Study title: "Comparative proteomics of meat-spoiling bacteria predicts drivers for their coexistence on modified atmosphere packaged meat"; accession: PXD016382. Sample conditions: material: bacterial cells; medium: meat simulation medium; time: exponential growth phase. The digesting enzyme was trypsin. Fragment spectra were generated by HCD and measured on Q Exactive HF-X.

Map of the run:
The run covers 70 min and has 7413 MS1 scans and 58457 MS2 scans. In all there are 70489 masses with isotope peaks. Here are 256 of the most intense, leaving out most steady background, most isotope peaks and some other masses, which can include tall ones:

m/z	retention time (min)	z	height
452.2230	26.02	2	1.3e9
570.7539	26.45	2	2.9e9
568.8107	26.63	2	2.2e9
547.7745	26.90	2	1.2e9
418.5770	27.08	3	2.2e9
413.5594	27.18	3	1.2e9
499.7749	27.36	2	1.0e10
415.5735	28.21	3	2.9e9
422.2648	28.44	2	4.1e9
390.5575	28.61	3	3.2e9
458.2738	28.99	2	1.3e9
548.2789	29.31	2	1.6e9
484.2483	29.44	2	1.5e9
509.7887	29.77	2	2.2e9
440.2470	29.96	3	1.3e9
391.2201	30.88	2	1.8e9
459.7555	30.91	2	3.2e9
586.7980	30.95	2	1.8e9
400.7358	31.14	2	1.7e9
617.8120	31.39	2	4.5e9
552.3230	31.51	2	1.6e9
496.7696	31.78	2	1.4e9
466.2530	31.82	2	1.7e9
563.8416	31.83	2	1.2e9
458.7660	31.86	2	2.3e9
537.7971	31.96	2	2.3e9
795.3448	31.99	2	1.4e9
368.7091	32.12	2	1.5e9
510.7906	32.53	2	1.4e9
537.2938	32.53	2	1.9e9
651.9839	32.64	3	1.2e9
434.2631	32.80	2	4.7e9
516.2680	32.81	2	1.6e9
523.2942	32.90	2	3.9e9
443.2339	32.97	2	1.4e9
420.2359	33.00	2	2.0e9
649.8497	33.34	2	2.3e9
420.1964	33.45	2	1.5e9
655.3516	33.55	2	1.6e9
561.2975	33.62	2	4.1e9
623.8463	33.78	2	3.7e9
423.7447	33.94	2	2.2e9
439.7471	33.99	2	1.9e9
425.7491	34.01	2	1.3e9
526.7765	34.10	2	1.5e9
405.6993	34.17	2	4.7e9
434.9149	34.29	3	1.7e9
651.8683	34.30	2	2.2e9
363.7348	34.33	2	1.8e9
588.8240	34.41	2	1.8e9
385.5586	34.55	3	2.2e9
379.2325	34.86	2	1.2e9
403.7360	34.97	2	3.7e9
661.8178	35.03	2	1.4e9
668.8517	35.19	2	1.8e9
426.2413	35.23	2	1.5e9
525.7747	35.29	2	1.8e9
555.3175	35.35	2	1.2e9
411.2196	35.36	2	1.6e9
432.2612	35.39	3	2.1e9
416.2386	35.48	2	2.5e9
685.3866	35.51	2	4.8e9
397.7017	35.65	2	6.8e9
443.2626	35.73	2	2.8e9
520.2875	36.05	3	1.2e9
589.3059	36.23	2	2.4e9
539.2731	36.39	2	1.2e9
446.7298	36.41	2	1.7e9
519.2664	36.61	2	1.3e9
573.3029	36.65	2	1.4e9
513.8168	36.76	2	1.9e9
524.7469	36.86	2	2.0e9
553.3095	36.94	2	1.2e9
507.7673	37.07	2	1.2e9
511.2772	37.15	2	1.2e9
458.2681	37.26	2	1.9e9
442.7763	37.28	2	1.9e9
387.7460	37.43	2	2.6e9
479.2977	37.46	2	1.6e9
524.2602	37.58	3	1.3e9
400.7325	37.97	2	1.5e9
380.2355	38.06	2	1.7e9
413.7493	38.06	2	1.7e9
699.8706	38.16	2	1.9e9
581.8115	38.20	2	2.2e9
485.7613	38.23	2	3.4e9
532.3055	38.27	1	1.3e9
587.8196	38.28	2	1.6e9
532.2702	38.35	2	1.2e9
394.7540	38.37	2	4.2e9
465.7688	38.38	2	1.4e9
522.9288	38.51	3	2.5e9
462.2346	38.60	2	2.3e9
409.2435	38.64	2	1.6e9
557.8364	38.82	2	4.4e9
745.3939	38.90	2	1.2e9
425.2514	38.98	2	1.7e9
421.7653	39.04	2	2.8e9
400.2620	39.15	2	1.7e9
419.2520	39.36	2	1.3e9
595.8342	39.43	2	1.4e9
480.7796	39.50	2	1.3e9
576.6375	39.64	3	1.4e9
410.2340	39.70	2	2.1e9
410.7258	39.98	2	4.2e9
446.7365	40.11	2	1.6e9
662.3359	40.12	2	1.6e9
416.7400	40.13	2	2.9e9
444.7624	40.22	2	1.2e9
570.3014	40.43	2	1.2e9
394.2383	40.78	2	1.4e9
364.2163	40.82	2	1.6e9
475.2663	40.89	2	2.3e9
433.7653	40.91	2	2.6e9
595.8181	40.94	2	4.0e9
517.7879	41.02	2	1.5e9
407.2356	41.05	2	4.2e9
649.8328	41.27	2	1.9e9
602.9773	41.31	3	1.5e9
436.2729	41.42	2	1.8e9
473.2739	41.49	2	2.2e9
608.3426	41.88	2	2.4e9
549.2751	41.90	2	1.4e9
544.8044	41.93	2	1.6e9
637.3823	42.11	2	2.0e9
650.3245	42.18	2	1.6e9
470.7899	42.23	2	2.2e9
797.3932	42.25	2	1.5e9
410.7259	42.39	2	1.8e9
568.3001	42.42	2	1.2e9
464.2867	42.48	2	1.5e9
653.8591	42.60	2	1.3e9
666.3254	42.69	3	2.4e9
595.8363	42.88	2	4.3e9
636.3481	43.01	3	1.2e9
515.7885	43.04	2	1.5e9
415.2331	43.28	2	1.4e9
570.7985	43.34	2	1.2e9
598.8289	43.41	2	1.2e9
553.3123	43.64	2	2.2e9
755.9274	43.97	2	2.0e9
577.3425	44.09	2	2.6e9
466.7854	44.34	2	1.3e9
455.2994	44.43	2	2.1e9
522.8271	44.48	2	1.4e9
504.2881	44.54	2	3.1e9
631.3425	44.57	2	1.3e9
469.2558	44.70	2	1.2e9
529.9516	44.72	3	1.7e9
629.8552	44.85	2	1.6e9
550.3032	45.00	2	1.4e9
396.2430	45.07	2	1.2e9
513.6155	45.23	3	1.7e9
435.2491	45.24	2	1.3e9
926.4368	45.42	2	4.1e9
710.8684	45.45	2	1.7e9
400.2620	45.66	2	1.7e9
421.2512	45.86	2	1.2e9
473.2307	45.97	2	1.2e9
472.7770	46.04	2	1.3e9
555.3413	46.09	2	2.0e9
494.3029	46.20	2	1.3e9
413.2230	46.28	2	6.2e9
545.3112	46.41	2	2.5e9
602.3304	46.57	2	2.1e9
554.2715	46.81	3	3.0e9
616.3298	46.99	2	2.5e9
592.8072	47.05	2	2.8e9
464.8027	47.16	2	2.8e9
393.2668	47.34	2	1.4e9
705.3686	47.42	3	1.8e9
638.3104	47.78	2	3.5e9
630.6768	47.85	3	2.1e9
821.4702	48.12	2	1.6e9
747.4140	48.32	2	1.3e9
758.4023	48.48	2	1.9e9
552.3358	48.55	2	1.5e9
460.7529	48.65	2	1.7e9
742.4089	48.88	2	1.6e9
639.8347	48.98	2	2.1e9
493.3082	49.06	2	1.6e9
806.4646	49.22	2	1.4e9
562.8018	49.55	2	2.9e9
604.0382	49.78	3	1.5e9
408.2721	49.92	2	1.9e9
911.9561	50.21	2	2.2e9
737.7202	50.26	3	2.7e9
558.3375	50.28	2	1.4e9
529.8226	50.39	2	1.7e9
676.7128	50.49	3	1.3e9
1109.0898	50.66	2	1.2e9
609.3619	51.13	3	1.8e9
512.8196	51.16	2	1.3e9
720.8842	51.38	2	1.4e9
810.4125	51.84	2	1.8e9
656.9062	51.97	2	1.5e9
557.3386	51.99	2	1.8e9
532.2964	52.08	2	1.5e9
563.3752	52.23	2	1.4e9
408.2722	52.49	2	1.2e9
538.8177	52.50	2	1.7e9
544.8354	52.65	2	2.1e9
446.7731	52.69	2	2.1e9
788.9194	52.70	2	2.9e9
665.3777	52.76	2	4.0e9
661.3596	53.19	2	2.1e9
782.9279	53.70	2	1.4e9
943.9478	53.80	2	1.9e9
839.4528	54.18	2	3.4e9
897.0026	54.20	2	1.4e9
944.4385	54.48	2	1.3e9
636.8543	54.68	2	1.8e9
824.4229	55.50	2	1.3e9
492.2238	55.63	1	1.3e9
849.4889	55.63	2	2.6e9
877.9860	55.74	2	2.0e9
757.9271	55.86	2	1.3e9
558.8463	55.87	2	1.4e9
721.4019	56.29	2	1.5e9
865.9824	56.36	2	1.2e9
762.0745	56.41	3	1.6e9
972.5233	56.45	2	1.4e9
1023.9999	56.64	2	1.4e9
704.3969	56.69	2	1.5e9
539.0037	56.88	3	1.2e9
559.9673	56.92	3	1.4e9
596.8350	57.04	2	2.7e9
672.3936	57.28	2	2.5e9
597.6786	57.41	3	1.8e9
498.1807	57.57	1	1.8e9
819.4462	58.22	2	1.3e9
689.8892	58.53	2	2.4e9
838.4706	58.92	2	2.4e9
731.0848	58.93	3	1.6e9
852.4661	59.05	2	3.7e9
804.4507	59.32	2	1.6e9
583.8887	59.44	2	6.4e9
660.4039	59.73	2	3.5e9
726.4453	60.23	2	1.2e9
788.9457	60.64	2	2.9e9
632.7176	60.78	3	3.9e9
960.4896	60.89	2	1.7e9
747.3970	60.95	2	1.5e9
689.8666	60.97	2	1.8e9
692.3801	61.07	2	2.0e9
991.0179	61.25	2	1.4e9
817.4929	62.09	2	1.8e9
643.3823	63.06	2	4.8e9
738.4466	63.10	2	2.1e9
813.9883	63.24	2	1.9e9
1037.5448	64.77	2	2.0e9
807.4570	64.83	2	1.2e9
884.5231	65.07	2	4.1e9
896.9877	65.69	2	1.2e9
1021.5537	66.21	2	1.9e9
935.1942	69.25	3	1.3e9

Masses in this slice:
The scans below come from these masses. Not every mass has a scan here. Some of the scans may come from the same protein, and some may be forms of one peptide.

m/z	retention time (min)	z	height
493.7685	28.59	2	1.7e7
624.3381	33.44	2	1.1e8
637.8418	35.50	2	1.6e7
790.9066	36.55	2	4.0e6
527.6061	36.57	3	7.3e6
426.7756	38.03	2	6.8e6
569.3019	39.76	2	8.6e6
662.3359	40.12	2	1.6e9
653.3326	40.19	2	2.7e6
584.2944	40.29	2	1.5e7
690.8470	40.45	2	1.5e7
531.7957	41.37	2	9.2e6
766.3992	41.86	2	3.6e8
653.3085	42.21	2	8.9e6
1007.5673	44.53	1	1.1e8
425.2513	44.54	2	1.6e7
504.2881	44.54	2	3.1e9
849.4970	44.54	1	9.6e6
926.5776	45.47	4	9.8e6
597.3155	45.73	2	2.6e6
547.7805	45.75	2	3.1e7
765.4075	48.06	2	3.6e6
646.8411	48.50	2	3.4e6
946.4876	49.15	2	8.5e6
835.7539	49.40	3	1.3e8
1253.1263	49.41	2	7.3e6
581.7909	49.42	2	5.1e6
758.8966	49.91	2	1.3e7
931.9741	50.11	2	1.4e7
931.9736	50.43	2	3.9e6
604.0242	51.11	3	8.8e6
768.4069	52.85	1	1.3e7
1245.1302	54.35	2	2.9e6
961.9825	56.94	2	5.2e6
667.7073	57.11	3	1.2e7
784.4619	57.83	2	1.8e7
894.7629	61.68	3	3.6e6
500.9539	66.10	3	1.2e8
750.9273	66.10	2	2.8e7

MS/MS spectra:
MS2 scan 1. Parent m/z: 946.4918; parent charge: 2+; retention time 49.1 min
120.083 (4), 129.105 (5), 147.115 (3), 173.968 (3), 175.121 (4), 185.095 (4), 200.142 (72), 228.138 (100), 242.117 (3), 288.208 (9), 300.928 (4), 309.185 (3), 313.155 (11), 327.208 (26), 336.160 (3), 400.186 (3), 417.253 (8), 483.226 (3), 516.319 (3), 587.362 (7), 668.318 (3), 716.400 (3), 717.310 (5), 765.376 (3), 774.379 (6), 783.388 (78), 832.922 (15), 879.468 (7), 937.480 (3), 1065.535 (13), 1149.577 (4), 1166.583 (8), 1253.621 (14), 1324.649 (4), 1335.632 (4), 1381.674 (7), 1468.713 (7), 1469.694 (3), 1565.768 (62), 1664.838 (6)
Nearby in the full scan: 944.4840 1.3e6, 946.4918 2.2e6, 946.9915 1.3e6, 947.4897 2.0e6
First choice: (+57.02)-GIVPSGASTGEYEAVELR - 70% or other - 30%
Labelled peaks: 228.138: b2; 783.388: y15++; 200.142: a2; 1565.768: y15; 327.208: b3; 832.922: y16++; 1253.621: y11; 1065.535: y9; 313.155: internal-PSGA; 288.208: y2; 1166.583: y10; 417.253: y3; 1381.674: y13; 879.468: y7; 1468.713: y14; 587.362: y5; 774.379: y15-H2O++; 1664.838: y16; 185.095: internal-PS; 1324.649: y12; 175.121: y1; 716.400: y6; 242.117: internal-PSG; 400.186: internal-PSGAS; 937.480: parent-H2O++; 516.319: y4

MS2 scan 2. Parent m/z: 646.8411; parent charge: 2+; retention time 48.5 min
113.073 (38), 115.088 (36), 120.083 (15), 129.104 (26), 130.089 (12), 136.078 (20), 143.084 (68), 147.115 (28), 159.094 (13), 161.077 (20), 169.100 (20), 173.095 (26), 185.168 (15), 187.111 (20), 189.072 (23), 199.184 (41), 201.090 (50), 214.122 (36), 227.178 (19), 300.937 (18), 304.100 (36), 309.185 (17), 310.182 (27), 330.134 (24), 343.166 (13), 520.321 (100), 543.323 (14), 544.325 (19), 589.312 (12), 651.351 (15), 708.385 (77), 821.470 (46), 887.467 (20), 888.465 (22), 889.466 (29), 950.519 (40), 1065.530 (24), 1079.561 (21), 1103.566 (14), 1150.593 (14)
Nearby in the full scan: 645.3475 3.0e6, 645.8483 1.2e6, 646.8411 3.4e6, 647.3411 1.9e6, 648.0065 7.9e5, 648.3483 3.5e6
First choice: not identified

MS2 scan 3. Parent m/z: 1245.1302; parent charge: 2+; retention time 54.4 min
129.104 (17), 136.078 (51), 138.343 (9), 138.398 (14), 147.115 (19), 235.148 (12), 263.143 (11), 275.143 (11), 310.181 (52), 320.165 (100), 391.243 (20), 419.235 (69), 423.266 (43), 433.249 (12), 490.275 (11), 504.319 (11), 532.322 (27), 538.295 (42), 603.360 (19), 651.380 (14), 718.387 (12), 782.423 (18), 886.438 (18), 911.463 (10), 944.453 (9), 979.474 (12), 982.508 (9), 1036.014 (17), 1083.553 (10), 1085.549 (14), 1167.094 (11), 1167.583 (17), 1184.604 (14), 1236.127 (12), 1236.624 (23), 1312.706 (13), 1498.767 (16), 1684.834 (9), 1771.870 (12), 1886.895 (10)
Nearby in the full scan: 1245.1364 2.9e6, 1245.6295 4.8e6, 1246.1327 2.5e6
First choice: GVYVLADSGEGEKTTAEMIDLYK - 99%
Labelled peaks: 320.165: b3; 419.235: b4; 310.181: y2; 136.078: Imm-Y; 423.266: y3; 538.295: y4; 532.322: b5; 1236.624: parent-NH3++; 391.243: a4; 147.115: y1; 603.360: b6; 886.438: y16++; 782.423: y6; 1167.583: y10-NH3; 129.104: a2; 1036.014: y19++; 1498.767: y13; 1184.604: y10; 651.380: y5; 1085.549: y20++; 1312.706: y11; 979.474: y18++; 1236.127: parent-H2O++; 1771.870: y16; 235.148: internal-VY-CO; 718.387: b7; 263.143: internal-VY; 1886.895: y17; 1083.553: y9; 911.463: y7; 982.508: y8; 1684.834: y15

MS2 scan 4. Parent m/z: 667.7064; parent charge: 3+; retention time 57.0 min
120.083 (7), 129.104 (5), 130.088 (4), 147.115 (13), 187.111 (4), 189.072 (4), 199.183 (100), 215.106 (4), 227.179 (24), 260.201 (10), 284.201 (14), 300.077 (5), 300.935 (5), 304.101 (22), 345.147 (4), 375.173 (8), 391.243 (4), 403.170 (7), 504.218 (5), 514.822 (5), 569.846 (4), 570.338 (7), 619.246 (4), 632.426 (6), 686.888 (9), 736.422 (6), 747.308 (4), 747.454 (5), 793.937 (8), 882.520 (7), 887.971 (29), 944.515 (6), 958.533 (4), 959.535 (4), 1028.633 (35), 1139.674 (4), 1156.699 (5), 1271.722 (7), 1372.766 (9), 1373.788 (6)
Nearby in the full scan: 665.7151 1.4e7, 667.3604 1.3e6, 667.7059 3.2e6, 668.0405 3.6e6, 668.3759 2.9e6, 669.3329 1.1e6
First choice: IIGMDVTDQPALDKLMIK - 99%
Labelled peaks: 199.183: a2; 1028.633: y9; 887.971: y16++; 227.179: b2; 304.101: internal-GMD; 284.201: b3; 147.115: y1; 260.201: y2; 1372.766: y12; 686.888: y12++; 793.937: y14++; 570.338: y10-NH3++; 403.170: internal-GMDV; 1271.722: y11; 632.426: y5; 736.422: y13++; 944.515: y17++; 514.822: y9++; 129.104: y1-H2O; 1156.699: y10; 747.454: y6; 1139.674: y10-NH3; 187.111: internal-DV-CO; 189.072: internal-GM; 391.243: y3; 215.106: internal-DV; 130.088: y1-NH3; 569.846: y10-H2O++; 345.147: internal-TDQ

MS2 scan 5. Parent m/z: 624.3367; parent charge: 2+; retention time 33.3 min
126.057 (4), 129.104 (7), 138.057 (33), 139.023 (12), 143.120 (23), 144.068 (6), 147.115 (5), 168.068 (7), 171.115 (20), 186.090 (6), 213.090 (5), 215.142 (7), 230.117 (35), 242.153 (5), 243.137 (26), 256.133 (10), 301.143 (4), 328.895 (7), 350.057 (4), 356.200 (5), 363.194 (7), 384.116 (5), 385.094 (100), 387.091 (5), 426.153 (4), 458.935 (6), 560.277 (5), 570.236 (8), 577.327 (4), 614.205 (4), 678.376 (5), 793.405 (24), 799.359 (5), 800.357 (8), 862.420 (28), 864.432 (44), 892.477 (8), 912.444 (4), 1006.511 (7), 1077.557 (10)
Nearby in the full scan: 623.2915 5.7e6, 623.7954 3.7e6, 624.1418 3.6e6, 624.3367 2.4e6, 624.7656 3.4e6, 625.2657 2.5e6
First choice: AVANVN(+0.98)TTISEK - 99%
Labelled peaks: 793.405: y7; 143.120: a2; 171.115: b2; 1077.557: y10; 892.477: y8; 129.104: y1-H2O; 1006.511: y9; 363.194: y3; 678.376: y6; 147.115: y1; 356.200: b4; 242.153: b3; 577.327: y5

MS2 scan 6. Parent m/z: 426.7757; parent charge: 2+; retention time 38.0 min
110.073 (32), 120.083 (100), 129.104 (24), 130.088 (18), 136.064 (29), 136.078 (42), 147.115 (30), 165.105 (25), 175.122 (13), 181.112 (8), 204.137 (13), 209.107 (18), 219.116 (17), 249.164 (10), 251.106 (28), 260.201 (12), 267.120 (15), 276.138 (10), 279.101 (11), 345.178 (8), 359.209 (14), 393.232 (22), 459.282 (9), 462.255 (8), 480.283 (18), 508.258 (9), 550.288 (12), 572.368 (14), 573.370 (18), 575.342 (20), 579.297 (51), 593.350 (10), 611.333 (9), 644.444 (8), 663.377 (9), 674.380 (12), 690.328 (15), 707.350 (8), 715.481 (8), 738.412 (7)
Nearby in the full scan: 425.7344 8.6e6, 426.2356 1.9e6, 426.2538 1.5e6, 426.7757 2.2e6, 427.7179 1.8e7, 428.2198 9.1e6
First choice: HALASILK - 99%
Labelled peaks: 110.073: Imm-H; 147.115: y1; 129.104: y1-H2O; 393.232: b4; 575.342: b6-H2O; 209.107: b2; 130.088: y1-NH3; 260.201: y2; 593.350: b6; 462.255: b5-H2O; 715.481: y7; 644.444: y6; 181.112: a2

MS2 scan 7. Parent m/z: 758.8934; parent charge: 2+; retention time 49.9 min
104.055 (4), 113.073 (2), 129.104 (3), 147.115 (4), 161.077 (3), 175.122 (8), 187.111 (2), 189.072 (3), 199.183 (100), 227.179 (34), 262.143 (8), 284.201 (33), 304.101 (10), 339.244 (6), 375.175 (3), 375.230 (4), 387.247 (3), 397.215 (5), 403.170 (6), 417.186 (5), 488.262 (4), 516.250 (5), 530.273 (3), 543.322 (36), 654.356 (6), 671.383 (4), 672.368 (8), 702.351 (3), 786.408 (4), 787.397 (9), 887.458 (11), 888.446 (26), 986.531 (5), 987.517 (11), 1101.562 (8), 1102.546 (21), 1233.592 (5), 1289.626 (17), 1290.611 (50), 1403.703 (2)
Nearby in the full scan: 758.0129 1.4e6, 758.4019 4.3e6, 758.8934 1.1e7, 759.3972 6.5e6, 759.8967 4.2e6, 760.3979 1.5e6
Relative to scan 4, this peptide measures about 484.33 Da lighter. Recurring here: that scan's b2, b3 and y1. Shifted by that mass, divided by the ion's charge: that scan's y10 to 672.368 (y6 here), y11 to 787.397 (y7 here), y12 to 888.446 (y8 here), y17++ to 702.351 (y13++ here).
First choice: IIGMDVTDQ(+0.98)PALDK - 95%
Labelled peaks: 199.183: a2; 1290.611: y12; 543.322: y5; 227.179: b2; 284.201: b3; 888.446: y8; 1102.546: y10; 987.517: y9; 304.101: internal-GMD; 787.397: y7; 672.368: y6; 262.143: y2; 654.356: y6-H2O; 403.170: internal-GMDV; 417.186: internal-IGMD; 1233.592: y11; 397.215: internal-PALD; 147.115: y1; 375.230: y3; 104.055: Imm-M; 530.273: b5; 702.351: y13++; 189.072: internal-GM; 129.104: y1-H2O; 161.077: internal-GM-CO; 1403.703: y13

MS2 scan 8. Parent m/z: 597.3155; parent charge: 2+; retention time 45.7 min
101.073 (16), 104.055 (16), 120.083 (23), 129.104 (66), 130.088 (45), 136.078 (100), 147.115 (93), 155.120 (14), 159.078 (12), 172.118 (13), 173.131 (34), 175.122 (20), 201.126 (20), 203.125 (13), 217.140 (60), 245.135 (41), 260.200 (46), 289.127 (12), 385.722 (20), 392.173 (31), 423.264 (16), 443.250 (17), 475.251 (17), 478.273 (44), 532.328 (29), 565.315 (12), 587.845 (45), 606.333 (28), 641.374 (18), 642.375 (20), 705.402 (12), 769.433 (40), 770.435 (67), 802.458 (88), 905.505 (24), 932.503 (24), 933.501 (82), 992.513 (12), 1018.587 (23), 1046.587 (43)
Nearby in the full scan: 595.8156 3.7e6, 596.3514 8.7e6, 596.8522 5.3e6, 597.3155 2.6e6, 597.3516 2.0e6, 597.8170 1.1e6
First choice: MIM(+15.99)PVGAPSFK - 85% or M(+15.99)IMPVGAPSFK - 10%
Labelled peaks (first sequence): 147.115: y1; 802.458: y8; 129.104: y1-H2O; 217.140: a2; 130.088: y1-NH3; 478.273: y4; 245.135: b2; 392.173: b3; 606.333: y6; 120.083: Imm-F; 443.250: y9-CH4SO++; 475.251: y9++; 104.055: Imm-M; 705.402: y7; 565.315: parent-CH4SO++

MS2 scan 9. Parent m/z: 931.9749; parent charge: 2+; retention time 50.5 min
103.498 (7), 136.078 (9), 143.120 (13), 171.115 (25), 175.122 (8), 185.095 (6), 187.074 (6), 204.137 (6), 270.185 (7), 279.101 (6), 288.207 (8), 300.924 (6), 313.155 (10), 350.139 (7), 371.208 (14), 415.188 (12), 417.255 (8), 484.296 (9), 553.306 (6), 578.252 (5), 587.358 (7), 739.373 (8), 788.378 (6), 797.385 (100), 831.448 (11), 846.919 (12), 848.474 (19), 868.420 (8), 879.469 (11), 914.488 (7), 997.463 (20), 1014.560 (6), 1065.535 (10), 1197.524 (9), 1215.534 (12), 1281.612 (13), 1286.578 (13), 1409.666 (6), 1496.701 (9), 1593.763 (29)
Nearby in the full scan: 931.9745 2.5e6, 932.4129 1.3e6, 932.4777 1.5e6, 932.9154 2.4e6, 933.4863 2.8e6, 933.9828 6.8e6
First choice: GIVPSGAS(+27.99)TGEYEAVELR - 65% or GIVPSGAST(+27.99)GEYEAVELR - 25%
Labelled peaks (first sequence): 797.385: y15++; 1593.763: y15; 171.115: b2; 1281.612: y11; 143.120: a2; 846.919: y16++; 879.469: y7; 313.155: internal-PSGA; 1065.535: y9; 1496.701: y14; 136.078: Imm-Y; 288.207: y2; 175.122: y1; 417.255: y3; 270.185: b3; 350.139: internal-GEY; 587.358: y5; 1409.666: y13; 187.074: internal-AS(+27.99); 788.378: y15-H2O++; 185.095: internal-PS

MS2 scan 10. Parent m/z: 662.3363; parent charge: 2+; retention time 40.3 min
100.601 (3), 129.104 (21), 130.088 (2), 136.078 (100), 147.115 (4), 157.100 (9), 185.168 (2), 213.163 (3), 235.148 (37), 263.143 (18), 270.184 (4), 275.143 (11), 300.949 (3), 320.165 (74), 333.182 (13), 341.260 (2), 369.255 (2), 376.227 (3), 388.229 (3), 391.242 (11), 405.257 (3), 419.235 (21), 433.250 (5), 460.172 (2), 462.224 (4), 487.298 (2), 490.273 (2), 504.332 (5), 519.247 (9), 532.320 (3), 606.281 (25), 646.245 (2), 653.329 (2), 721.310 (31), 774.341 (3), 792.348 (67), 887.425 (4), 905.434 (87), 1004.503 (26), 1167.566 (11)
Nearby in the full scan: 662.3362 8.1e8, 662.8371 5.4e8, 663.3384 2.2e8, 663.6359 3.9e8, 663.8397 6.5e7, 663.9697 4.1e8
Against scan 3, this peptide measures about 1165.59 Da lighter. The peaks in common include that scan's b3, b4, b5 and y1. Moved by the same mass: scan 3's y13 to 333.182 (y3 here), y15 to 519.247 (y5 here), y16 to 606.281 (y6 here), y17 to 721.310 (y7 here).
First choice: GVYVLADSGEGEK - 99%
Labelled peaks: 136.078: Imm-Y; 905.434: y9; 320.165: b3; 792.348: y8; 235.148: internal-VY-CO; 721.310: y7; 1004.503: y10; 606.281: y6; 129.104: a2; 419.235: b4; 263.143: internal-VY; 333.182: y3; 1167.566: y11; 391.242: a4; 519.247: y5; 157.100: b2; 147.115: y1; 887.425: y9-H2O; 462.224: y4; 376.227: internal-YVL; 532.320: b5; 774.341: y8-H2O; 213.163: internal-VL; 185.168: internal-VL-CO; 653.329: parent-H2O++; 130.088: y1-NH3

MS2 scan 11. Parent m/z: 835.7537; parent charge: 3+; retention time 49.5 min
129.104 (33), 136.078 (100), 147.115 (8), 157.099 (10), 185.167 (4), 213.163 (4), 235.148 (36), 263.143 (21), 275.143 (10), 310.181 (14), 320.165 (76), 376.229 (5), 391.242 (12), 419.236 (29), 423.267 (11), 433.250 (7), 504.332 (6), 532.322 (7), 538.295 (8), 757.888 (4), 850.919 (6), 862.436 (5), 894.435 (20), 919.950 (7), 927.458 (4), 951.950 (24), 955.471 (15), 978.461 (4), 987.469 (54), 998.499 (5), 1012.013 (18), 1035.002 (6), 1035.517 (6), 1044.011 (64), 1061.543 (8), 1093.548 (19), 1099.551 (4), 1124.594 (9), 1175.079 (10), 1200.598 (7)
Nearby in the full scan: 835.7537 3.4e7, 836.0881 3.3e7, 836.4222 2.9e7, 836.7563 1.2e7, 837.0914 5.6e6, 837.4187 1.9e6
Compared with scan 3, the neutral mass is about 15.99 Da heavier. The peaks in common include scan 3's b3, b4, b5, y1, y2, y3 and y4. Moved by the same mass, divided by the ion's charge: scan 3's y7 to 927.458, y8 to 998.499, y9 to 1099.551, y10 to 1200.598, y16++ to 894.435.
First choice: GVYVLADSGEGEKTTAEM(+15.99)IDLYK - 99%
Labelled peaks: 136.078: Imm-Y; 320.165: b3; 1044.011: y19++; 987.469: y18++; 235.148: internal-VY-CO; 129.104: a2; 419.236: b4; 951.950: y17++; 263.143: internal-VY; 894.435: y16++; 1093.548: y20++; 1012.013: y19-CH4SO++; 955.471: y18-CH4SO++; 310.181: y2; 391.242: a4; 423.267: y3; 157.099: b2; 1175.079: y21++; 1061.543: y20-CH4SO++; 147.115: y1; 538.295: y4; 919.950: y17-CH4SO++; 532.322: b5; 1200.598: y10; 850.919: y15++; 1035.002: y19-H2O++; 998.499: y8; 862.436: b9; 376.229: internal-YVL; 1099.551: y9; 978.461: y18-H2O++; 927.458: y7; 213.163: internal-VL; 757.888: y13++; 185.167: internal-VL-CO

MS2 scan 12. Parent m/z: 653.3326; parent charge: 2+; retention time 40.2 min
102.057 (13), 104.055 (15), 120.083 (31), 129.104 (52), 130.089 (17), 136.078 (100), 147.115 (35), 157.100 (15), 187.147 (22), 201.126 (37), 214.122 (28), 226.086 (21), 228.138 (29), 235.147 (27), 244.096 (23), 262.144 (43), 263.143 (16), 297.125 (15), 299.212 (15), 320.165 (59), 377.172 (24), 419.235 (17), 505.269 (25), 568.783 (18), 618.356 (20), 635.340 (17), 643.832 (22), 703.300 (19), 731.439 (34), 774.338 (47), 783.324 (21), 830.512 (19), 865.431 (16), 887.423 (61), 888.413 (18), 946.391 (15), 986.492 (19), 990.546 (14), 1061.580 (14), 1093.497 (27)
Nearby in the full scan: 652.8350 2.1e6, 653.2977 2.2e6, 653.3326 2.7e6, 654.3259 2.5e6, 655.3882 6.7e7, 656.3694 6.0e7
First choice: GVYVLAD(-18.01)SGEGEK - 30% or GVYVLADS(-18.01)GEGEK - 20% or GVYVLADSGEGE(-18.01)K - 15% or GVYVLADSGE(-18.01)GEK - 15%
Labelled peaks (first sequence): 136.078: Imm-Y; 887.423: y9; 320.165: b3; 129.104: a2; 774.338: y8; 147.115: y1; 235.147: internal-VY-CO; 244.096: internal-GEG; 226.086: internal-GEG-H2O; 986.492: y10; 703.300: y7; 419.235: b4; 130.089: y1-NH3; 263.143: internal-VY; 157.100: b2; 102.057: Imm-E

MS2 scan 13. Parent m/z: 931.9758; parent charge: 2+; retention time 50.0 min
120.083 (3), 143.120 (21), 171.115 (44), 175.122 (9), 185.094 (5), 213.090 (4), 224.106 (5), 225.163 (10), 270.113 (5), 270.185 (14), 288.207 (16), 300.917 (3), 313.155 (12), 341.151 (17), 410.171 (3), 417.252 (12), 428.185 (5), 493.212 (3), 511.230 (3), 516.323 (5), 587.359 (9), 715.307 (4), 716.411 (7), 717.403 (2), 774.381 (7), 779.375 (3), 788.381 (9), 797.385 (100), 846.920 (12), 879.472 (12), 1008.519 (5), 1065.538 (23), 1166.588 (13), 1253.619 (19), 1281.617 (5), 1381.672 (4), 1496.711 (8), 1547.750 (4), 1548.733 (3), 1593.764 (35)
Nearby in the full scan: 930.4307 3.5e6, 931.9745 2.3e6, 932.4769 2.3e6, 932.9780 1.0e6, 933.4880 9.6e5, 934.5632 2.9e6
First choice: GIVPS(+27.99)GASTGEYEAVELR - 90%
Labelled peaks: 797.385: y15++; 171.115: b2; 1593.764: y15; 1065.538: y9; 143.120: a2; 1253.619: y11; 341.151: internal-PS(+27.99)GA; 288.207: y2; 270.185: b3; 1166.588: y10; 417.252: y3; 846.920: y16++; 879.472: y7; 587.359: y5; 175.122: y1; 788.381: y15-H2O++; 1496.711: y14; 716.411: y6; 270.113: internal-PS(+27.99)G; 1008.519: y8; 428.185: internal-PS(+27.99)GAS; 185.094: internal-PS(+27.99)-CO; 516.323: y4; 1381.672: y13; 213.090: internal-PS(+27.99)

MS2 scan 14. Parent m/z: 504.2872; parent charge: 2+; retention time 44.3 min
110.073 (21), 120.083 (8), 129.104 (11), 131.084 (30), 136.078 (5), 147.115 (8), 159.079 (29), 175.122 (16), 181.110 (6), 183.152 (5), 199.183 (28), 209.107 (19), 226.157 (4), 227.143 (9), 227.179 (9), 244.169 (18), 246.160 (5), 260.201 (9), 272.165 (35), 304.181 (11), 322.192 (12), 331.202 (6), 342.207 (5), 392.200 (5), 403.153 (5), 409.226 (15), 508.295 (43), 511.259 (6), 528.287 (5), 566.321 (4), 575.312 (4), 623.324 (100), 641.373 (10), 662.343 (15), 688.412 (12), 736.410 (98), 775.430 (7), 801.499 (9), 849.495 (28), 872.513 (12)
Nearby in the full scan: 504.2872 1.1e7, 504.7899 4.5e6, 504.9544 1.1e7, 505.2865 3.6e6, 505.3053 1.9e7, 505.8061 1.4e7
First choice: SAIIDVYAR - 99%
Labelled peaks: 623.324: y5; 736.410: y6; 508.295: y4; 272.165: b3; 131.084: a2; 159.079: b2; 199.183: internal-II-CO; 849.495: y7; 244.169: a3; 175.122: y1; 409.226: y3; 227.179: internal-II; 136.078: Imm-Y; 342.207: internal-IID; 392.200: y3-NH3; 246.160: y2
Probably co-isolated: AKDVNLPLSAEDIK (3+, m/z 504.95): 147.115: y1; 260.201: y2; 528.287: b5; 575.312: y5; 641.373: b6; 662.343: y6; 775.430: y7

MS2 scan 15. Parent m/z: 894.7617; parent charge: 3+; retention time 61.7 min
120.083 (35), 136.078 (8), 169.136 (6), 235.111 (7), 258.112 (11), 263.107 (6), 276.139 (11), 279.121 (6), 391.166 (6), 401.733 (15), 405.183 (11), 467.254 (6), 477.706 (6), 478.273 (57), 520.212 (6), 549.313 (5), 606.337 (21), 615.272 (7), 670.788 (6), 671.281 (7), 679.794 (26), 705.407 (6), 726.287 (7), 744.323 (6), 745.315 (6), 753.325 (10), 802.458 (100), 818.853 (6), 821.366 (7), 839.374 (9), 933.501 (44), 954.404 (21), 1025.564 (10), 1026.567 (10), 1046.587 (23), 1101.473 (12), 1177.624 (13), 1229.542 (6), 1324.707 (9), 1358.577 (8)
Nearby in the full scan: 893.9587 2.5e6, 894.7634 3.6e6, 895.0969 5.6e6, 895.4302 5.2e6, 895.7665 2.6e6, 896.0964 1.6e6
Against scan 8, the neutral mass is about 1488.65 Da heavier. The peaks in common include scan 8's y4, y6, y7 and y8.
First choice: GGSHADNSIDFQEFMIMPVGAPSFK - 99%
Labelled peaks: 802.458: y8; 478.273: y4; 933.501: y9; 120.083: Imm-F; 679.794: b13++; 1046.587: y10; 606.337: y6; 954.404: b10; 401.733: y8++; 1177.624: y11; 1101.473: b11; 405.183: internal-FQE; 258.112: internal-QE; 276.139: internal-FQ; 753.325: b14++; 1324.707: y12; 839.374: b9; 1358.577: b13; 821.366: b9-H2O; 615.272: b12++; 671.281: b13-NH3++; 726.287: b8; 235.111: internal-SF; 1229.542: b12; 818.853: b15++; 744.323: b14-H2O++; 670.788: b13-H2O++; 467.254: y9++; 263.107: b6++; 520.212: internal-DFQE; 705.407: y7; 391.166: internal-DFQ; 279.121: internal-FM; 477.706: b10++; 549.313: y5

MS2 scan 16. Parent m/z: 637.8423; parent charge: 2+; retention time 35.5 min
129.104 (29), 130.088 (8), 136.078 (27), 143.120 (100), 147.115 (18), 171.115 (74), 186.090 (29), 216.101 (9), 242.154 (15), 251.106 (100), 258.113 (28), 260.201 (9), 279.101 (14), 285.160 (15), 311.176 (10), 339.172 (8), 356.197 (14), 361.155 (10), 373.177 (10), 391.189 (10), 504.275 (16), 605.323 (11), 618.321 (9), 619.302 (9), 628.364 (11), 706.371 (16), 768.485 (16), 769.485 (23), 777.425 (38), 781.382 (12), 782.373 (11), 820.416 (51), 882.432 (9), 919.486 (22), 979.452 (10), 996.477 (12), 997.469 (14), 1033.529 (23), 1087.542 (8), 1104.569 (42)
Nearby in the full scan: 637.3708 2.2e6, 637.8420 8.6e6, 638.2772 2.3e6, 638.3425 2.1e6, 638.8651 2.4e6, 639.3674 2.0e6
Compared with scan 5, this peptide measures about 27.01 Da heavier. Recurring here: that scan's b2, b3, b4 and y1. Shifted by that mass: that scan's y7 to 820.416, y8 to 919.486, y9 to 1033.529, y10 to 1104.569.
First choice: AVANVNTTIS(+27.99)EK - 90%
Labelled peaks: 143.120: a2; 171.115: b2; 820.416: y7; 1104.569: y10; 129.104: y1-H2O; 186.090: internal-AN; 1033.529: y9; 919.486: y8; 147.115: y1; 504.275: y4; 706.371: y6; 242.154: b3; 285.160: internal-VAN; 356.197: b4; 605.323: y5; 391.189: y3; 373.177: y3-H2O; 216.101: internal-NT; 1087.542: y10-NH3; 339.172: b4-NH3; 130.088: y1-NH3

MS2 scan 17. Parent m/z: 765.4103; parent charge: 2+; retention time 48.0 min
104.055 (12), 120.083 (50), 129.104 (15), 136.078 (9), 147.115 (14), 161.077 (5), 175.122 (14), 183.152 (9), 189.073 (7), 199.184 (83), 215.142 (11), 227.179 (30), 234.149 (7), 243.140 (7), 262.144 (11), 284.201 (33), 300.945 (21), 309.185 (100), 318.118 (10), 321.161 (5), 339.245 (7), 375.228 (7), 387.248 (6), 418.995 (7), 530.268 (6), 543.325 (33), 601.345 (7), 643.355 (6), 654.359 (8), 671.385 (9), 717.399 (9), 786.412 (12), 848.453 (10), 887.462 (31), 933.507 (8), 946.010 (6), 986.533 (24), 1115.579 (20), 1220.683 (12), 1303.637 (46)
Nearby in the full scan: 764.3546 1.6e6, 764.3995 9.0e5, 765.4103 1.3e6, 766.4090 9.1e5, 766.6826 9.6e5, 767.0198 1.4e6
First choice: none found

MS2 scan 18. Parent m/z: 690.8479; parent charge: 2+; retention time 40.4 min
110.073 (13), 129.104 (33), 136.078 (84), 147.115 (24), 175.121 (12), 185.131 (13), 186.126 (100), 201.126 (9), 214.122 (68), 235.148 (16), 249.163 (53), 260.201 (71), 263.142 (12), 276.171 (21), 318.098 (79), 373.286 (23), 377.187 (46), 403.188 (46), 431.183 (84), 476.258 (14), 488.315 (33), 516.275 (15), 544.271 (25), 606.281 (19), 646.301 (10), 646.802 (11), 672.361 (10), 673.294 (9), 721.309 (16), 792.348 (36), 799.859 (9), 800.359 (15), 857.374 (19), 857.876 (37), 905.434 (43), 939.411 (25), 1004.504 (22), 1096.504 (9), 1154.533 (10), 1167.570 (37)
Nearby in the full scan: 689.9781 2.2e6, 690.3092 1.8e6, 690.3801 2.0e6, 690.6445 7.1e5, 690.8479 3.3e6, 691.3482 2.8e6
Relative to scan 10, the neutral mass is about 57.02 Da heavier. Recurring here: scan 10's y1, y6, y7, y8, y9, y10 and y11. Shifted by that mass: scan 10's b2 to 214.122, b3 to 377.187, b4 to 476.258.
First choice: (+57.02)-GVYVLADSGEGEK - 65% or other - 35%
Labelled peaks: 186.126: a2; 136.078: Imm-Y; 214.122: b2; 377.187: b3; 905.434: y9; 1167.570: y11; 792.348: y8; 129.104: y1-H2O; 147.115: y1; 1004.504: y10; 606.281: y6; 235.148: internal-VY-CO; 721.309: y7; 476.258: b4; 185.131: internal-LA; 263.142: internal-VY

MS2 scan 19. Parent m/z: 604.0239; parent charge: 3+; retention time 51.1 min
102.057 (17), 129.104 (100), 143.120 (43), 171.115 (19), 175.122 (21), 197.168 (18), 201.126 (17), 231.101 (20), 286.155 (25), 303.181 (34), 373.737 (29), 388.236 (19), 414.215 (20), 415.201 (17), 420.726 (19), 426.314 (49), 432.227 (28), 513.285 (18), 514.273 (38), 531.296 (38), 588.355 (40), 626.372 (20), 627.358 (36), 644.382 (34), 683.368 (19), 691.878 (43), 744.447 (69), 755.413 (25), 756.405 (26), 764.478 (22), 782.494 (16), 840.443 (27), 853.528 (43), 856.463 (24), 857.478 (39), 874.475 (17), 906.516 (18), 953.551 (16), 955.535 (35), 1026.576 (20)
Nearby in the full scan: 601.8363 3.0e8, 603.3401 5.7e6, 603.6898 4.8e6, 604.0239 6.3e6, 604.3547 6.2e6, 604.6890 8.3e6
First choice: NKGNLGANAILGVSIAAAR - 90%
Labelled peaks: 744.447: y8; 588.355: y6; 840.443: b9; 175.122: y1; 414.215: b4; 420.726: b9++; 388.236: y4

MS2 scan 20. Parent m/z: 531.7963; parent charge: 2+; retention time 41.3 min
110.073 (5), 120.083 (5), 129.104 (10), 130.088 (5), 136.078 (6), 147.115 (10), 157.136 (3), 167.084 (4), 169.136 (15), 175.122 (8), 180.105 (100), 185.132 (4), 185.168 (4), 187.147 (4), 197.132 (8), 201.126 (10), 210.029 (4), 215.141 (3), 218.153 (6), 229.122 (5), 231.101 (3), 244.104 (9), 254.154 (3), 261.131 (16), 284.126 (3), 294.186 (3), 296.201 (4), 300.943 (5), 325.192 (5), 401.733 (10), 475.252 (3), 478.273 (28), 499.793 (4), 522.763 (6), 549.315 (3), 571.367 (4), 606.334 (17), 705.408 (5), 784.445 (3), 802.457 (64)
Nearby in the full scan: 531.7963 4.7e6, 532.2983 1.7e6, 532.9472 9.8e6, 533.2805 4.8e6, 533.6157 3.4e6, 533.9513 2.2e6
Against scan 8, the neutral mass is about 131.04 Da lighter. The peaks in common include that scan's y1, y4, y6, y7, y8 and y9++. Shifted by that mass: scan 8's b3 to 261.131 (b2 here).
First choice: IM(+15.99)PVGAPSFK - 99%
Labelled peaks: 802.457: y8; 478.273: y4; 606.334: y6; 261.131: b2; 401.733: y8++; 129.104: y1-H2O; 147.115: y1; 197.132: b2-CH4SO; 130.088: y1-NH3; 120.083: Imm-F; 705.408: y7; 325.192: internal-PVGA; 499.793: parent-CH4SO++; 549.315: y5; 784.445: y8-H2O; 294.186: y2; 475.252: y9++; 254.154: internal-PVG

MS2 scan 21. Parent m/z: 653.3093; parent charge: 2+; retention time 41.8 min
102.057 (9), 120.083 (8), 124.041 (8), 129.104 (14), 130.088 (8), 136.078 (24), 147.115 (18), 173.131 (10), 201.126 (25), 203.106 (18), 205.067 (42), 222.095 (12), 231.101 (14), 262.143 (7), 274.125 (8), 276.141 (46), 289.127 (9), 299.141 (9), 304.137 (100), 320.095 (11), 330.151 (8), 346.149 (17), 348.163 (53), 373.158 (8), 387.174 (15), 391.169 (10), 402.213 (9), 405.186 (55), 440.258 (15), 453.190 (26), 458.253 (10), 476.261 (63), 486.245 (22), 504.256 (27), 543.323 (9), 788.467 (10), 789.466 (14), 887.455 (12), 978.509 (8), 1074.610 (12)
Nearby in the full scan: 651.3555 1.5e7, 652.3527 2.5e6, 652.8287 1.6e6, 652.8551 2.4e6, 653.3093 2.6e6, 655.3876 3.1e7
Against scan 7, the neutral mass is about 211.17 Da lighter. The peaks in common include scan 7's y1, y2 and y5.
First choice: GM(+15.99)DVTDQPALDK - 80% or other - 20%
Labelled peaks: 205.067: b2; 147.115: y1; 129.104: y1-H2O; 887.455: y8; 320.095: b3; 543.323: y5; 130.088: y1-NH3; 262.143: y2

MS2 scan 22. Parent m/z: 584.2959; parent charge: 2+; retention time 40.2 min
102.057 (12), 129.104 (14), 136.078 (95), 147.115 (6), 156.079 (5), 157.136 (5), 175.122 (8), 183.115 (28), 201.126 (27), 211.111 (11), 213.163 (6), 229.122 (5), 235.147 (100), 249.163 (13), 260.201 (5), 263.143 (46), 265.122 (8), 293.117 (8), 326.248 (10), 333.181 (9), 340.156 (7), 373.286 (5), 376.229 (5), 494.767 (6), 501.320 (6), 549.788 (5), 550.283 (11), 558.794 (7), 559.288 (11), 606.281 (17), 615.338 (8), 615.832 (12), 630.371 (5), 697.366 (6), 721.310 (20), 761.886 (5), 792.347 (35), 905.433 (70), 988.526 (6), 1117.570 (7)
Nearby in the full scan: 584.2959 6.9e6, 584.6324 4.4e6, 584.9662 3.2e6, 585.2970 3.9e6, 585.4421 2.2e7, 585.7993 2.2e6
Compared with scan 10, the neutral mass is about 156.08 Da lighter. The peaks in common include that scan's y1, y3, y6, y7, y8 and y9. Shifted by that mass: that scan's b5 to 376.229 (b3 here).
First choice: YVLADSGEGEK - 90%
Labelled peaks: 235.147: a2; 136.078: Imm-Y; 905.433: y9; 263.143: b2; 792.347: y8; 721.310: y7; 606.281: y6; 129.104: y1-H2O; 102.057: Imm-E; 333.181: y3; 147.115: y1; 213.163: internal-VL; 376.229: b3

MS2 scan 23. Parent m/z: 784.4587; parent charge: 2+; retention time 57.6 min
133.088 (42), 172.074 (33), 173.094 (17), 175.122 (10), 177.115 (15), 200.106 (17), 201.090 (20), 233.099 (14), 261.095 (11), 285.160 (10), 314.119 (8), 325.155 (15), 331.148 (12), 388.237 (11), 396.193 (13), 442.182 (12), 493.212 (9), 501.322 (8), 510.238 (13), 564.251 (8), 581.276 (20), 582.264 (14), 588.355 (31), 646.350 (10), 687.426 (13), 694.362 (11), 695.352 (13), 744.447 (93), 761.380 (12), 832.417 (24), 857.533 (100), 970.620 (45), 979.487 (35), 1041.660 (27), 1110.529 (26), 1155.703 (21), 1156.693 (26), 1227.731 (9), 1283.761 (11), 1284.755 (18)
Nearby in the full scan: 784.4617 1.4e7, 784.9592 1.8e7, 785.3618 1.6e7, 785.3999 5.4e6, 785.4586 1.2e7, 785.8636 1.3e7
Against scan 19, this peptide measures about 242.15 Da lighter. Recurring here: scan 19's y1, y4, y6 and y8. Shifted by that mass: scan 19's b4 to 172.074 (b2 here).
First choice: GNLGANAILGVSIAAAR - 98%
Labelled peaks: 857.533: y9; 744.447: y8; 970.620: y10; 172.074: b2; 588.355: y6; 1041.660: y11; 1155.703: y12; 581.276: b7-NH3; 325.155: b4-NH3; 396.193: b5-NH3; 510.238: b6-NH3; 687.426: y7; 388.237: y4; 694.362: b8-NH3; 1283.761: y14; 175.122: y1; 285.160: b3; 501.322: y5
Probably co-isolated: EMAQMFADALEDAK (2+, m/z 785.36): 261.095: b2; 646.350: y6; 761.380: y7; 832.417: y8; 979.487: y9; 1110.529: y10

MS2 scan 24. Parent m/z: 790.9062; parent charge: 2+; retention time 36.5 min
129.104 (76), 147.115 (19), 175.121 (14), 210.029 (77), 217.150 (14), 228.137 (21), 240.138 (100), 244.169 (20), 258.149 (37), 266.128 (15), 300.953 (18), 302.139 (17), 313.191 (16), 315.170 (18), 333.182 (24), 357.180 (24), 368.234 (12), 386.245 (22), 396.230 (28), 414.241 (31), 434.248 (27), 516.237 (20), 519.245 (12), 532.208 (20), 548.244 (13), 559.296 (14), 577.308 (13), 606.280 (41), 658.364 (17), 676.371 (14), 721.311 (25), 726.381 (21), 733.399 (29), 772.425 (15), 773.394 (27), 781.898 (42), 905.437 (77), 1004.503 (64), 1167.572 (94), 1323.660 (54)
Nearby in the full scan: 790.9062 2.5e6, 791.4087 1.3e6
Against scan 10, the neutral mass is about 257.14 Da heavier. The peaks in common include scan 10's y1, y3, y5, y6, y7, y9, y10 and y11. Shifted by that mass: scan 10's b2 to 414.241 (b4 here), b3 to 577.308 (b5 here), b4 to 676.371 (b6 here).
First choice: EKGVYVLADSGEGEK - 99%
Labelled peaks: 240.138: b2-H2O; 1167.572: y11; 905.437: y9; 129.104: y1-H2O; 1004.503: y10; 1323.660: y13; 781.898: parent-H2O++; 606.280: y6; 258.149: b2; 414.241: b4; 396.230: b4-H2O; 721.311: y7; 333.182: y3; 386.245: a4; 726.381: y14++; 147.115: y1; 315.170: b3; 658.364: b6-H2O; 772.425: b7-NH3; 559.296: b5-H2O; 676.371: b6; 577.308: b5; 519.245: y5

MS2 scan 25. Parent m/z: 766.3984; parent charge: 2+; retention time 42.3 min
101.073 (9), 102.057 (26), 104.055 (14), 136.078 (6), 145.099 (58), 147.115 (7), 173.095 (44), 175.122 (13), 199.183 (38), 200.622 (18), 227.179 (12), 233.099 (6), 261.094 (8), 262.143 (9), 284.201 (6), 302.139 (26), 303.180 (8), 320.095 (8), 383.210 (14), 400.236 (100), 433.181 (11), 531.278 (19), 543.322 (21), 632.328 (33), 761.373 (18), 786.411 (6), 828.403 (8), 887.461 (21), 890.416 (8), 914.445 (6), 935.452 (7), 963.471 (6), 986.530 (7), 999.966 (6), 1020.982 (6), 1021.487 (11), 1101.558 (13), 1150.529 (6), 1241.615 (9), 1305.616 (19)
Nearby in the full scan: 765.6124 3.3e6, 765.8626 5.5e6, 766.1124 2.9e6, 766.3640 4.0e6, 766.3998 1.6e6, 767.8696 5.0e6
Compared with scan 7, this peptide measures about 15.01 Da heavier. The peaks in common include scan 7's b2, b3, y1, y2 and y5. Moved by the same mass: that scan's y12 to 1305.616.
First choice: IIGM(+15.99)DVTDQPALDK - 99%
Labelled peaks: 199.183: a2; 887.461: y8; 543.322: y5; 1305.616: y12; 104.055: Imm-M; 1101.558: y10; 227.179: b2; 433.181: internal-IGM(+15.99)D; 101.073: Imm-Q; 1241.615: y12-CH4SO; 262.143: y2; 320.095: internal-GM(+15.99)D; 147.115: y1; 986.530: y9; 284.201: b3; 786.411: y7

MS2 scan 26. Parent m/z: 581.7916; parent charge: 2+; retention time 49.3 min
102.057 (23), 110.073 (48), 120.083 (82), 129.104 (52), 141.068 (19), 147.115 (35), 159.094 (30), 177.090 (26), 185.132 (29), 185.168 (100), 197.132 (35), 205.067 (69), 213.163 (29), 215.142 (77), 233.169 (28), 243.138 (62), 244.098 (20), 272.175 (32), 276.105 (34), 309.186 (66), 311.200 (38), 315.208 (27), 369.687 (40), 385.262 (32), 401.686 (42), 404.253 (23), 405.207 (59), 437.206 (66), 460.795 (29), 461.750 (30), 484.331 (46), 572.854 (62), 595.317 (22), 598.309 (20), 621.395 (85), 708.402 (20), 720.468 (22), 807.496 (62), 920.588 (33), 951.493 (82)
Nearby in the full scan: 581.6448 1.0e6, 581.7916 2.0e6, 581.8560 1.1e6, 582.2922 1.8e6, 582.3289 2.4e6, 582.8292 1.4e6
First choice: M(+15.99)GAEIFHALAS - 98%
Labelled peaks: 120.083: Imm-F; 205.067: b2; 437.206: b8++; 110.073: Imm-H; 401.686: b7++; 276.105: b3; 177.090: y2; 102.057: Imm-E; 141.068: b2-CH4SO

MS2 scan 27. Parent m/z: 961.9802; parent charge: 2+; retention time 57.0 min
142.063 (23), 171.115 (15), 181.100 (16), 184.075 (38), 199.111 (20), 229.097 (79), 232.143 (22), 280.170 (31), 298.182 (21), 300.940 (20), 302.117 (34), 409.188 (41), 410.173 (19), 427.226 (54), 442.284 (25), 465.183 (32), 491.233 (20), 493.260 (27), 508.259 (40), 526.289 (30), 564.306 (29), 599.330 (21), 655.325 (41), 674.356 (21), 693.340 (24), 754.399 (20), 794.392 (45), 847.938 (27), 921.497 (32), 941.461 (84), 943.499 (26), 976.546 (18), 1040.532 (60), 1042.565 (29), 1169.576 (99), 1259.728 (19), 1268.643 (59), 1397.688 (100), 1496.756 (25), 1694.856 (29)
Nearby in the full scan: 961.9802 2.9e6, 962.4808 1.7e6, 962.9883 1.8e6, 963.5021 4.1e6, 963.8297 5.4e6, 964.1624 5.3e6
First choice: (+57.02)-GNPTVEVEVFTEAGGFGR - 70% or other - 30%
Labelled peaks: 1397.688: y13; 1169.576: y11; 941.461: y9; 229.097: b2; 1040.532: y10; 1268.643: y12; 427.226: internal-PTVE; 794.392: y8; 409.188: b4-H2O; 508.259: b5-H2O; 280.170: internal-PTV-H2O; 1694.856: y16; 493.260: y5; 847.938: y16++; 1496.756: y14; 693.340: y7; 232.143: y2; 298.182: internal-PTV; 199.111: internal-PT; 410.173: b4-NH3; 181.100: internal-PT-H2O; 171.115: internal-PT-CO

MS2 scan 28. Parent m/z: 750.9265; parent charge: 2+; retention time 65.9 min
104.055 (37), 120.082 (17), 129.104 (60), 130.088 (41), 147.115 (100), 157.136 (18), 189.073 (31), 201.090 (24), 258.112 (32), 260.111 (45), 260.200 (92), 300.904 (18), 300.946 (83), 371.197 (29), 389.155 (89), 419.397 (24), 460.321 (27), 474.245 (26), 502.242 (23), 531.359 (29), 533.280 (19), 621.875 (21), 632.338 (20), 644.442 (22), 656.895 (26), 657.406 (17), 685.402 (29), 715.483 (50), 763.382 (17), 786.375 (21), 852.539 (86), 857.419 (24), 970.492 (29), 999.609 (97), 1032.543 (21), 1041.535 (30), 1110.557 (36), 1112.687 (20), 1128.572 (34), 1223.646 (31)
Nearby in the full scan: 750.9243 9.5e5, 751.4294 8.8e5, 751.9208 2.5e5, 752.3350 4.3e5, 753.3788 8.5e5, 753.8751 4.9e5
Relative to scan 6, the neutral mass is about 648.30 Da heavier. Recurring here: scan 6's y1, y2, y6 and y7. Moved by the same mass: that scan's b2 to 857.419 (b8 here), b4 to 1041.535 (b10 here).
First choice: MGAEIFHALASILK - 99%
Labelled peaks: 147.115: y1; 999.609: y9; 260.200: y2; 389.155: b4; 852.539: y8; 129.104: y1-H2O; 715.483: y7; 260.111: b3; 130.088: y1-NH3; 104.055: Imm-M; 1110.557: b11-H2O; 1128.572: b11; 258.112: internal-GAE; 189.073: b2; 1223.646: b12-H2O; 1041.535: b10; 531.359: y5; 685.402: y13++; 371.197: internal-GAEI; 970.492: b9; 460.321: y4; 474.245: a5; 656.895: y12++; 201.090: internal-AE; 857.419: b8; 502.242: b5; 644.442: y6; 786.375: b7; 1112.687: y10; 120.082: Imm-F

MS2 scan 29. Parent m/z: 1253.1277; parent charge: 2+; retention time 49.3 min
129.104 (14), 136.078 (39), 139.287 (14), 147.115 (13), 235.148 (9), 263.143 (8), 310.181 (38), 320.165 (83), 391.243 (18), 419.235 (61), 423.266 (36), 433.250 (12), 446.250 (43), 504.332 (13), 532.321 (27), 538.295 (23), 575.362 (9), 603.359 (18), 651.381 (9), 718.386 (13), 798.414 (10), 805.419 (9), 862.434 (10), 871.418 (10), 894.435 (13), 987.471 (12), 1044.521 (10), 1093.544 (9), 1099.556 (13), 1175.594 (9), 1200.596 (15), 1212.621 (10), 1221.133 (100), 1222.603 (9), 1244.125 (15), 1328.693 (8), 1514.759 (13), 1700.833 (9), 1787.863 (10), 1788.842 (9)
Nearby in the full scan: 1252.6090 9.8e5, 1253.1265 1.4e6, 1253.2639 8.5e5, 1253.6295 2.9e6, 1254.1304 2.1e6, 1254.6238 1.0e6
Same neutral mass as scan 11, in a different charge state and at about the same time. Shared peaks include that scan's y2, y3, y4, y9, y10, y16++, y18++ and y20++.
First choice: GVYVLADSGEGEKTTAEM(+15.99)IDLYK - 99%
Labelled peaks: 1221.133: parent-CH4SO++; 320.165: b3; 419.235: b4; 136.078: Imm-Y; 310.181: y2; 423.266: y3; 532.321: b5; 538.295: y4; 603.359: b6; 1244.125: parent-H2O++; 1200.596: y10; 129.104: a2; 894.435: y16++; 147.115: y1; 1099.556: y9; 718.386: b7; 1514.759: y13; 987.471: y18++; 798.414: y6; 862.434: b9; 1787.863: y16; 235.148: internal-VY-CO; 1093.544: y20++; 575.362: a6; 651.381: y5; 805.419: b8; 1700.833: y15; 263.143: internal-VY; 1328.693: y11

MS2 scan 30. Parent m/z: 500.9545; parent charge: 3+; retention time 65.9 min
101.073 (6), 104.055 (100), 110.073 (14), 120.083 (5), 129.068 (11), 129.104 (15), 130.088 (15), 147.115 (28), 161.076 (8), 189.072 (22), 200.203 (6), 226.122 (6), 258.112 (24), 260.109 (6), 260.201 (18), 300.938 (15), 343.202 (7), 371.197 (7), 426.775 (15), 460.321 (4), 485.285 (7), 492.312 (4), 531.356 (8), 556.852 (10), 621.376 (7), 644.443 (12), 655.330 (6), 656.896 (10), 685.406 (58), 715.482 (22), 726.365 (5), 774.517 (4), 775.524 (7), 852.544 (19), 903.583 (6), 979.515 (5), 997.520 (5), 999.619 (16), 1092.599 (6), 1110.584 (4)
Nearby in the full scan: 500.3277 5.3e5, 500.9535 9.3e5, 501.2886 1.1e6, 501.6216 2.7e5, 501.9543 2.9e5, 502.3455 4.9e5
The same neutral mass as scan 28, at another charge and at about the same time. Recurring here: scan 28's y4, y5, y6, y7, y8, y9, y12++ and y13++.
First choice: MGAEIFHALASILK - 99%
Labelled peaks: 104.055: Imm-M; 685.406: y13++; 147.115: y1; 258.112: internal-GAE; 189.072: b2; 715.482: y7; 852.544: y8; 260.201: y2; 999.619: y9; 129.104: y1-H2O; 130.088: y1-NH3; 426.775: y8++; 110.073: Imm-H; 644.443: y6; 129.068: internal-GA; 656.896: y12++; 556.852: y10++; 161.076: a2; 531.356: y5; 371.197: internal-GAEI; 621.376: y11++; 343.202: internal-ALAS; 101.073: internal-GA-CO; 260.109: b3; 120.083: Imm-F; 460.321: y4

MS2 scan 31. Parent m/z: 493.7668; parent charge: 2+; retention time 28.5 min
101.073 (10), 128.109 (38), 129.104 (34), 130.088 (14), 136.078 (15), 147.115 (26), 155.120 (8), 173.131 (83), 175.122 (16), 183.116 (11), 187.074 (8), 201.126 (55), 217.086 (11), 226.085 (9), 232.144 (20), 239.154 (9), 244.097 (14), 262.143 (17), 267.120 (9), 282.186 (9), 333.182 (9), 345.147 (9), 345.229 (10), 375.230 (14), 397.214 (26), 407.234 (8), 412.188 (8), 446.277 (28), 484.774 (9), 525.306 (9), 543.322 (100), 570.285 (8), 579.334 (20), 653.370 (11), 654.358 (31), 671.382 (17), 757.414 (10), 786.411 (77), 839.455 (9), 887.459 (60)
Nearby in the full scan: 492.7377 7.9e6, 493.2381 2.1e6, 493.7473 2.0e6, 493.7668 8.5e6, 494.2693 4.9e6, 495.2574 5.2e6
Relative to scan 7, the neutral mass is about 530.25 Da lighter. Shared peaks include that scan's y1, y2, y3 and y5.
First choice: VTDQPALDK - 99%
Labelled peaks: 543.322: y5; 173.131: a2; 786.411: y7; 887.459: y8; 201.126: b2; 129.104: y1-H2O; 654.358: y6-NH3; 397.214: internal-PALD; 147.115: y1; 262.143: y2; 671.382: y6; 375.230: y3; 244.097: internal-DQ; 130.088: y1-NH3; 183.116: b2-H2O; 653.370: y6-H2O; 217.086: internal-TD; 101.073: Imm-Q; 525.306: y5-H2O; 345.147: internal-TDQ; 282.186: internal-PAL; 412.188: internal-DQPA

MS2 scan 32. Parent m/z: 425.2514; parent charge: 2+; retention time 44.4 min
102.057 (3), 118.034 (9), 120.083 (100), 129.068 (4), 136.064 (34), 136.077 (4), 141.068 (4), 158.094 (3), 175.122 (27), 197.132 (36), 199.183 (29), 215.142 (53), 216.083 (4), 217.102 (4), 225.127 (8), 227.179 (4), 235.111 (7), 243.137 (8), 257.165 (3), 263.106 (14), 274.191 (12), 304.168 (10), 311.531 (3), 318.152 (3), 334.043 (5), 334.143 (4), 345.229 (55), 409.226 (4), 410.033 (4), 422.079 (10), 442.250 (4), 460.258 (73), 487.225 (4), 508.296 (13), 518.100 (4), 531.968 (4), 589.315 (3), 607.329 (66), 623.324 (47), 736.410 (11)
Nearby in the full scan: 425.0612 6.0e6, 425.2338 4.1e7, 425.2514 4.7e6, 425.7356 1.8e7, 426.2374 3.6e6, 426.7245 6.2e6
Against scan 14, the neutral mass is about 158.07 Da lighter. The two peak together, so the shorter may have broken off the longer in the ion source. The peaks in common include scan 14's y1, y3, y4, y5 and y6.
First choice: IIDVYAR - 99%
Labelled peaks: 623.324: y5; 199.183: a2; 175.122: y1; 508.296: y4; 736.410: y6; 227.179: b2; 409.226: y3; 136.077: Imm-Y; 158.094: y1-NH3

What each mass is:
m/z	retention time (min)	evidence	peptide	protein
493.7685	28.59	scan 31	VTDQPALDK	eno
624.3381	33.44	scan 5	AVANVN(+0.98)TTISEK	eno
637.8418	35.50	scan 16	AVANVNTTIS(+27.99)EK	eno
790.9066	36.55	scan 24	EKGVYVLADSGEGEK	eno
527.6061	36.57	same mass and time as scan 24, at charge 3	EKGVYVLADSGEGEK	eno
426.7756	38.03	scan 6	HALASILK	eno
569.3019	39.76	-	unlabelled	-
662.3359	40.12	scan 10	GVYVLADSGEGEK	eno
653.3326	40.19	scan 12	GVYVLAD(-18.01)SGEGEK (site uncertain)	eno
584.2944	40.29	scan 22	YVLADSGEGEK	eno
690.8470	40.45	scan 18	(+57.02)-GVYVLADSGEGEK (uncertain)	eno, if the peptide is right
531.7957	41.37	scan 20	IM(+15.99)PVGAPSFK	eno
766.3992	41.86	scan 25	IIGM(+15.99)DVTDQPALDK	eno
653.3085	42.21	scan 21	GM(+15.99)DVTDQPALDK (uncertain)	eno, if the peptide is right
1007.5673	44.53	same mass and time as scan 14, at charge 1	SAIIDVYAR	eno
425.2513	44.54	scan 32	IIDVYAR	eno
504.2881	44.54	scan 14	SAIIDVYAR	eno
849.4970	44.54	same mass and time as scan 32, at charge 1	IIDVYAR	eno
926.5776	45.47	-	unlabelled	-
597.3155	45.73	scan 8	MIM(+15.99)PVGAPSFK (site uncertain)	eno
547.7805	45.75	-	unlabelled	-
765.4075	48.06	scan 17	unlabelled	-
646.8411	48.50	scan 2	unlabelled	-
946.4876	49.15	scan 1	(+57.02)-GIVPSGASTGEYEAVELR (uncertain)	eno, if the peptide is right
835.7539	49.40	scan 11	GVYVLADSGEGEKTTAEM(+15.99)IDLYK	eno
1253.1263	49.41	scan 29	GVYVLADSGEGEKTTAEM(+15.99)IDLYK	eno
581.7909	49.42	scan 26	M(+15.99)GAEIFHALAS	eno
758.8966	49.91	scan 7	IIGMDVTDQ(+0.98)PALDK	eno
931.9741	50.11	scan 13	GIVPS(+27.99)GASTGEYEAVELR	eno
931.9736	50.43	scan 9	GIVPSGAS(+27.99)TGEYEAVELR (site uncertain)	eno
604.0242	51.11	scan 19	NKGNLGANAILGVSIAAAR	eno
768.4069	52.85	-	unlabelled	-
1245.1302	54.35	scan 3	GVYVLADSGEGEKTTAEMIDLYK	eno
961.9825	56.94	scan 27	(+57.02)-GNPTVEVEVFTEAGGFGR (uncertain)	eno, if the peptide is right
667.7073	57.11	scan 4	IIGMDVTDQPALDKLMIK	eno
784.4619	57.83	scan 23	GNLGANAILGVSIAAAR	eno
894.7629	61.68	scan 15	GGSHADNSIDFQEFMIMPVGAPSFK	eno
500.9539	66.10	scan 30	MGAEIFHALASILK	eno
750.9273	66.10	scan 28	MGAEIFHALASILK	eno

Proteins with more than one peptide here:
- Scans 3, 4, 5, 6, 7, 8, 9, 10, 11, 12, 13, 14, 15, 16, 19, 20, 22, 23, 24, 25, 26, 28, 29, 30, 31 and 32: 19 peptides of Enolase (eno, A0A1D2K5L8). These scans cover residues 2-10, 35-52, 67-96, 102-120, 152-176, 181-194 and 252-276 of its 431 residues. Scans 1, 18, 21 and 27 may belong here too.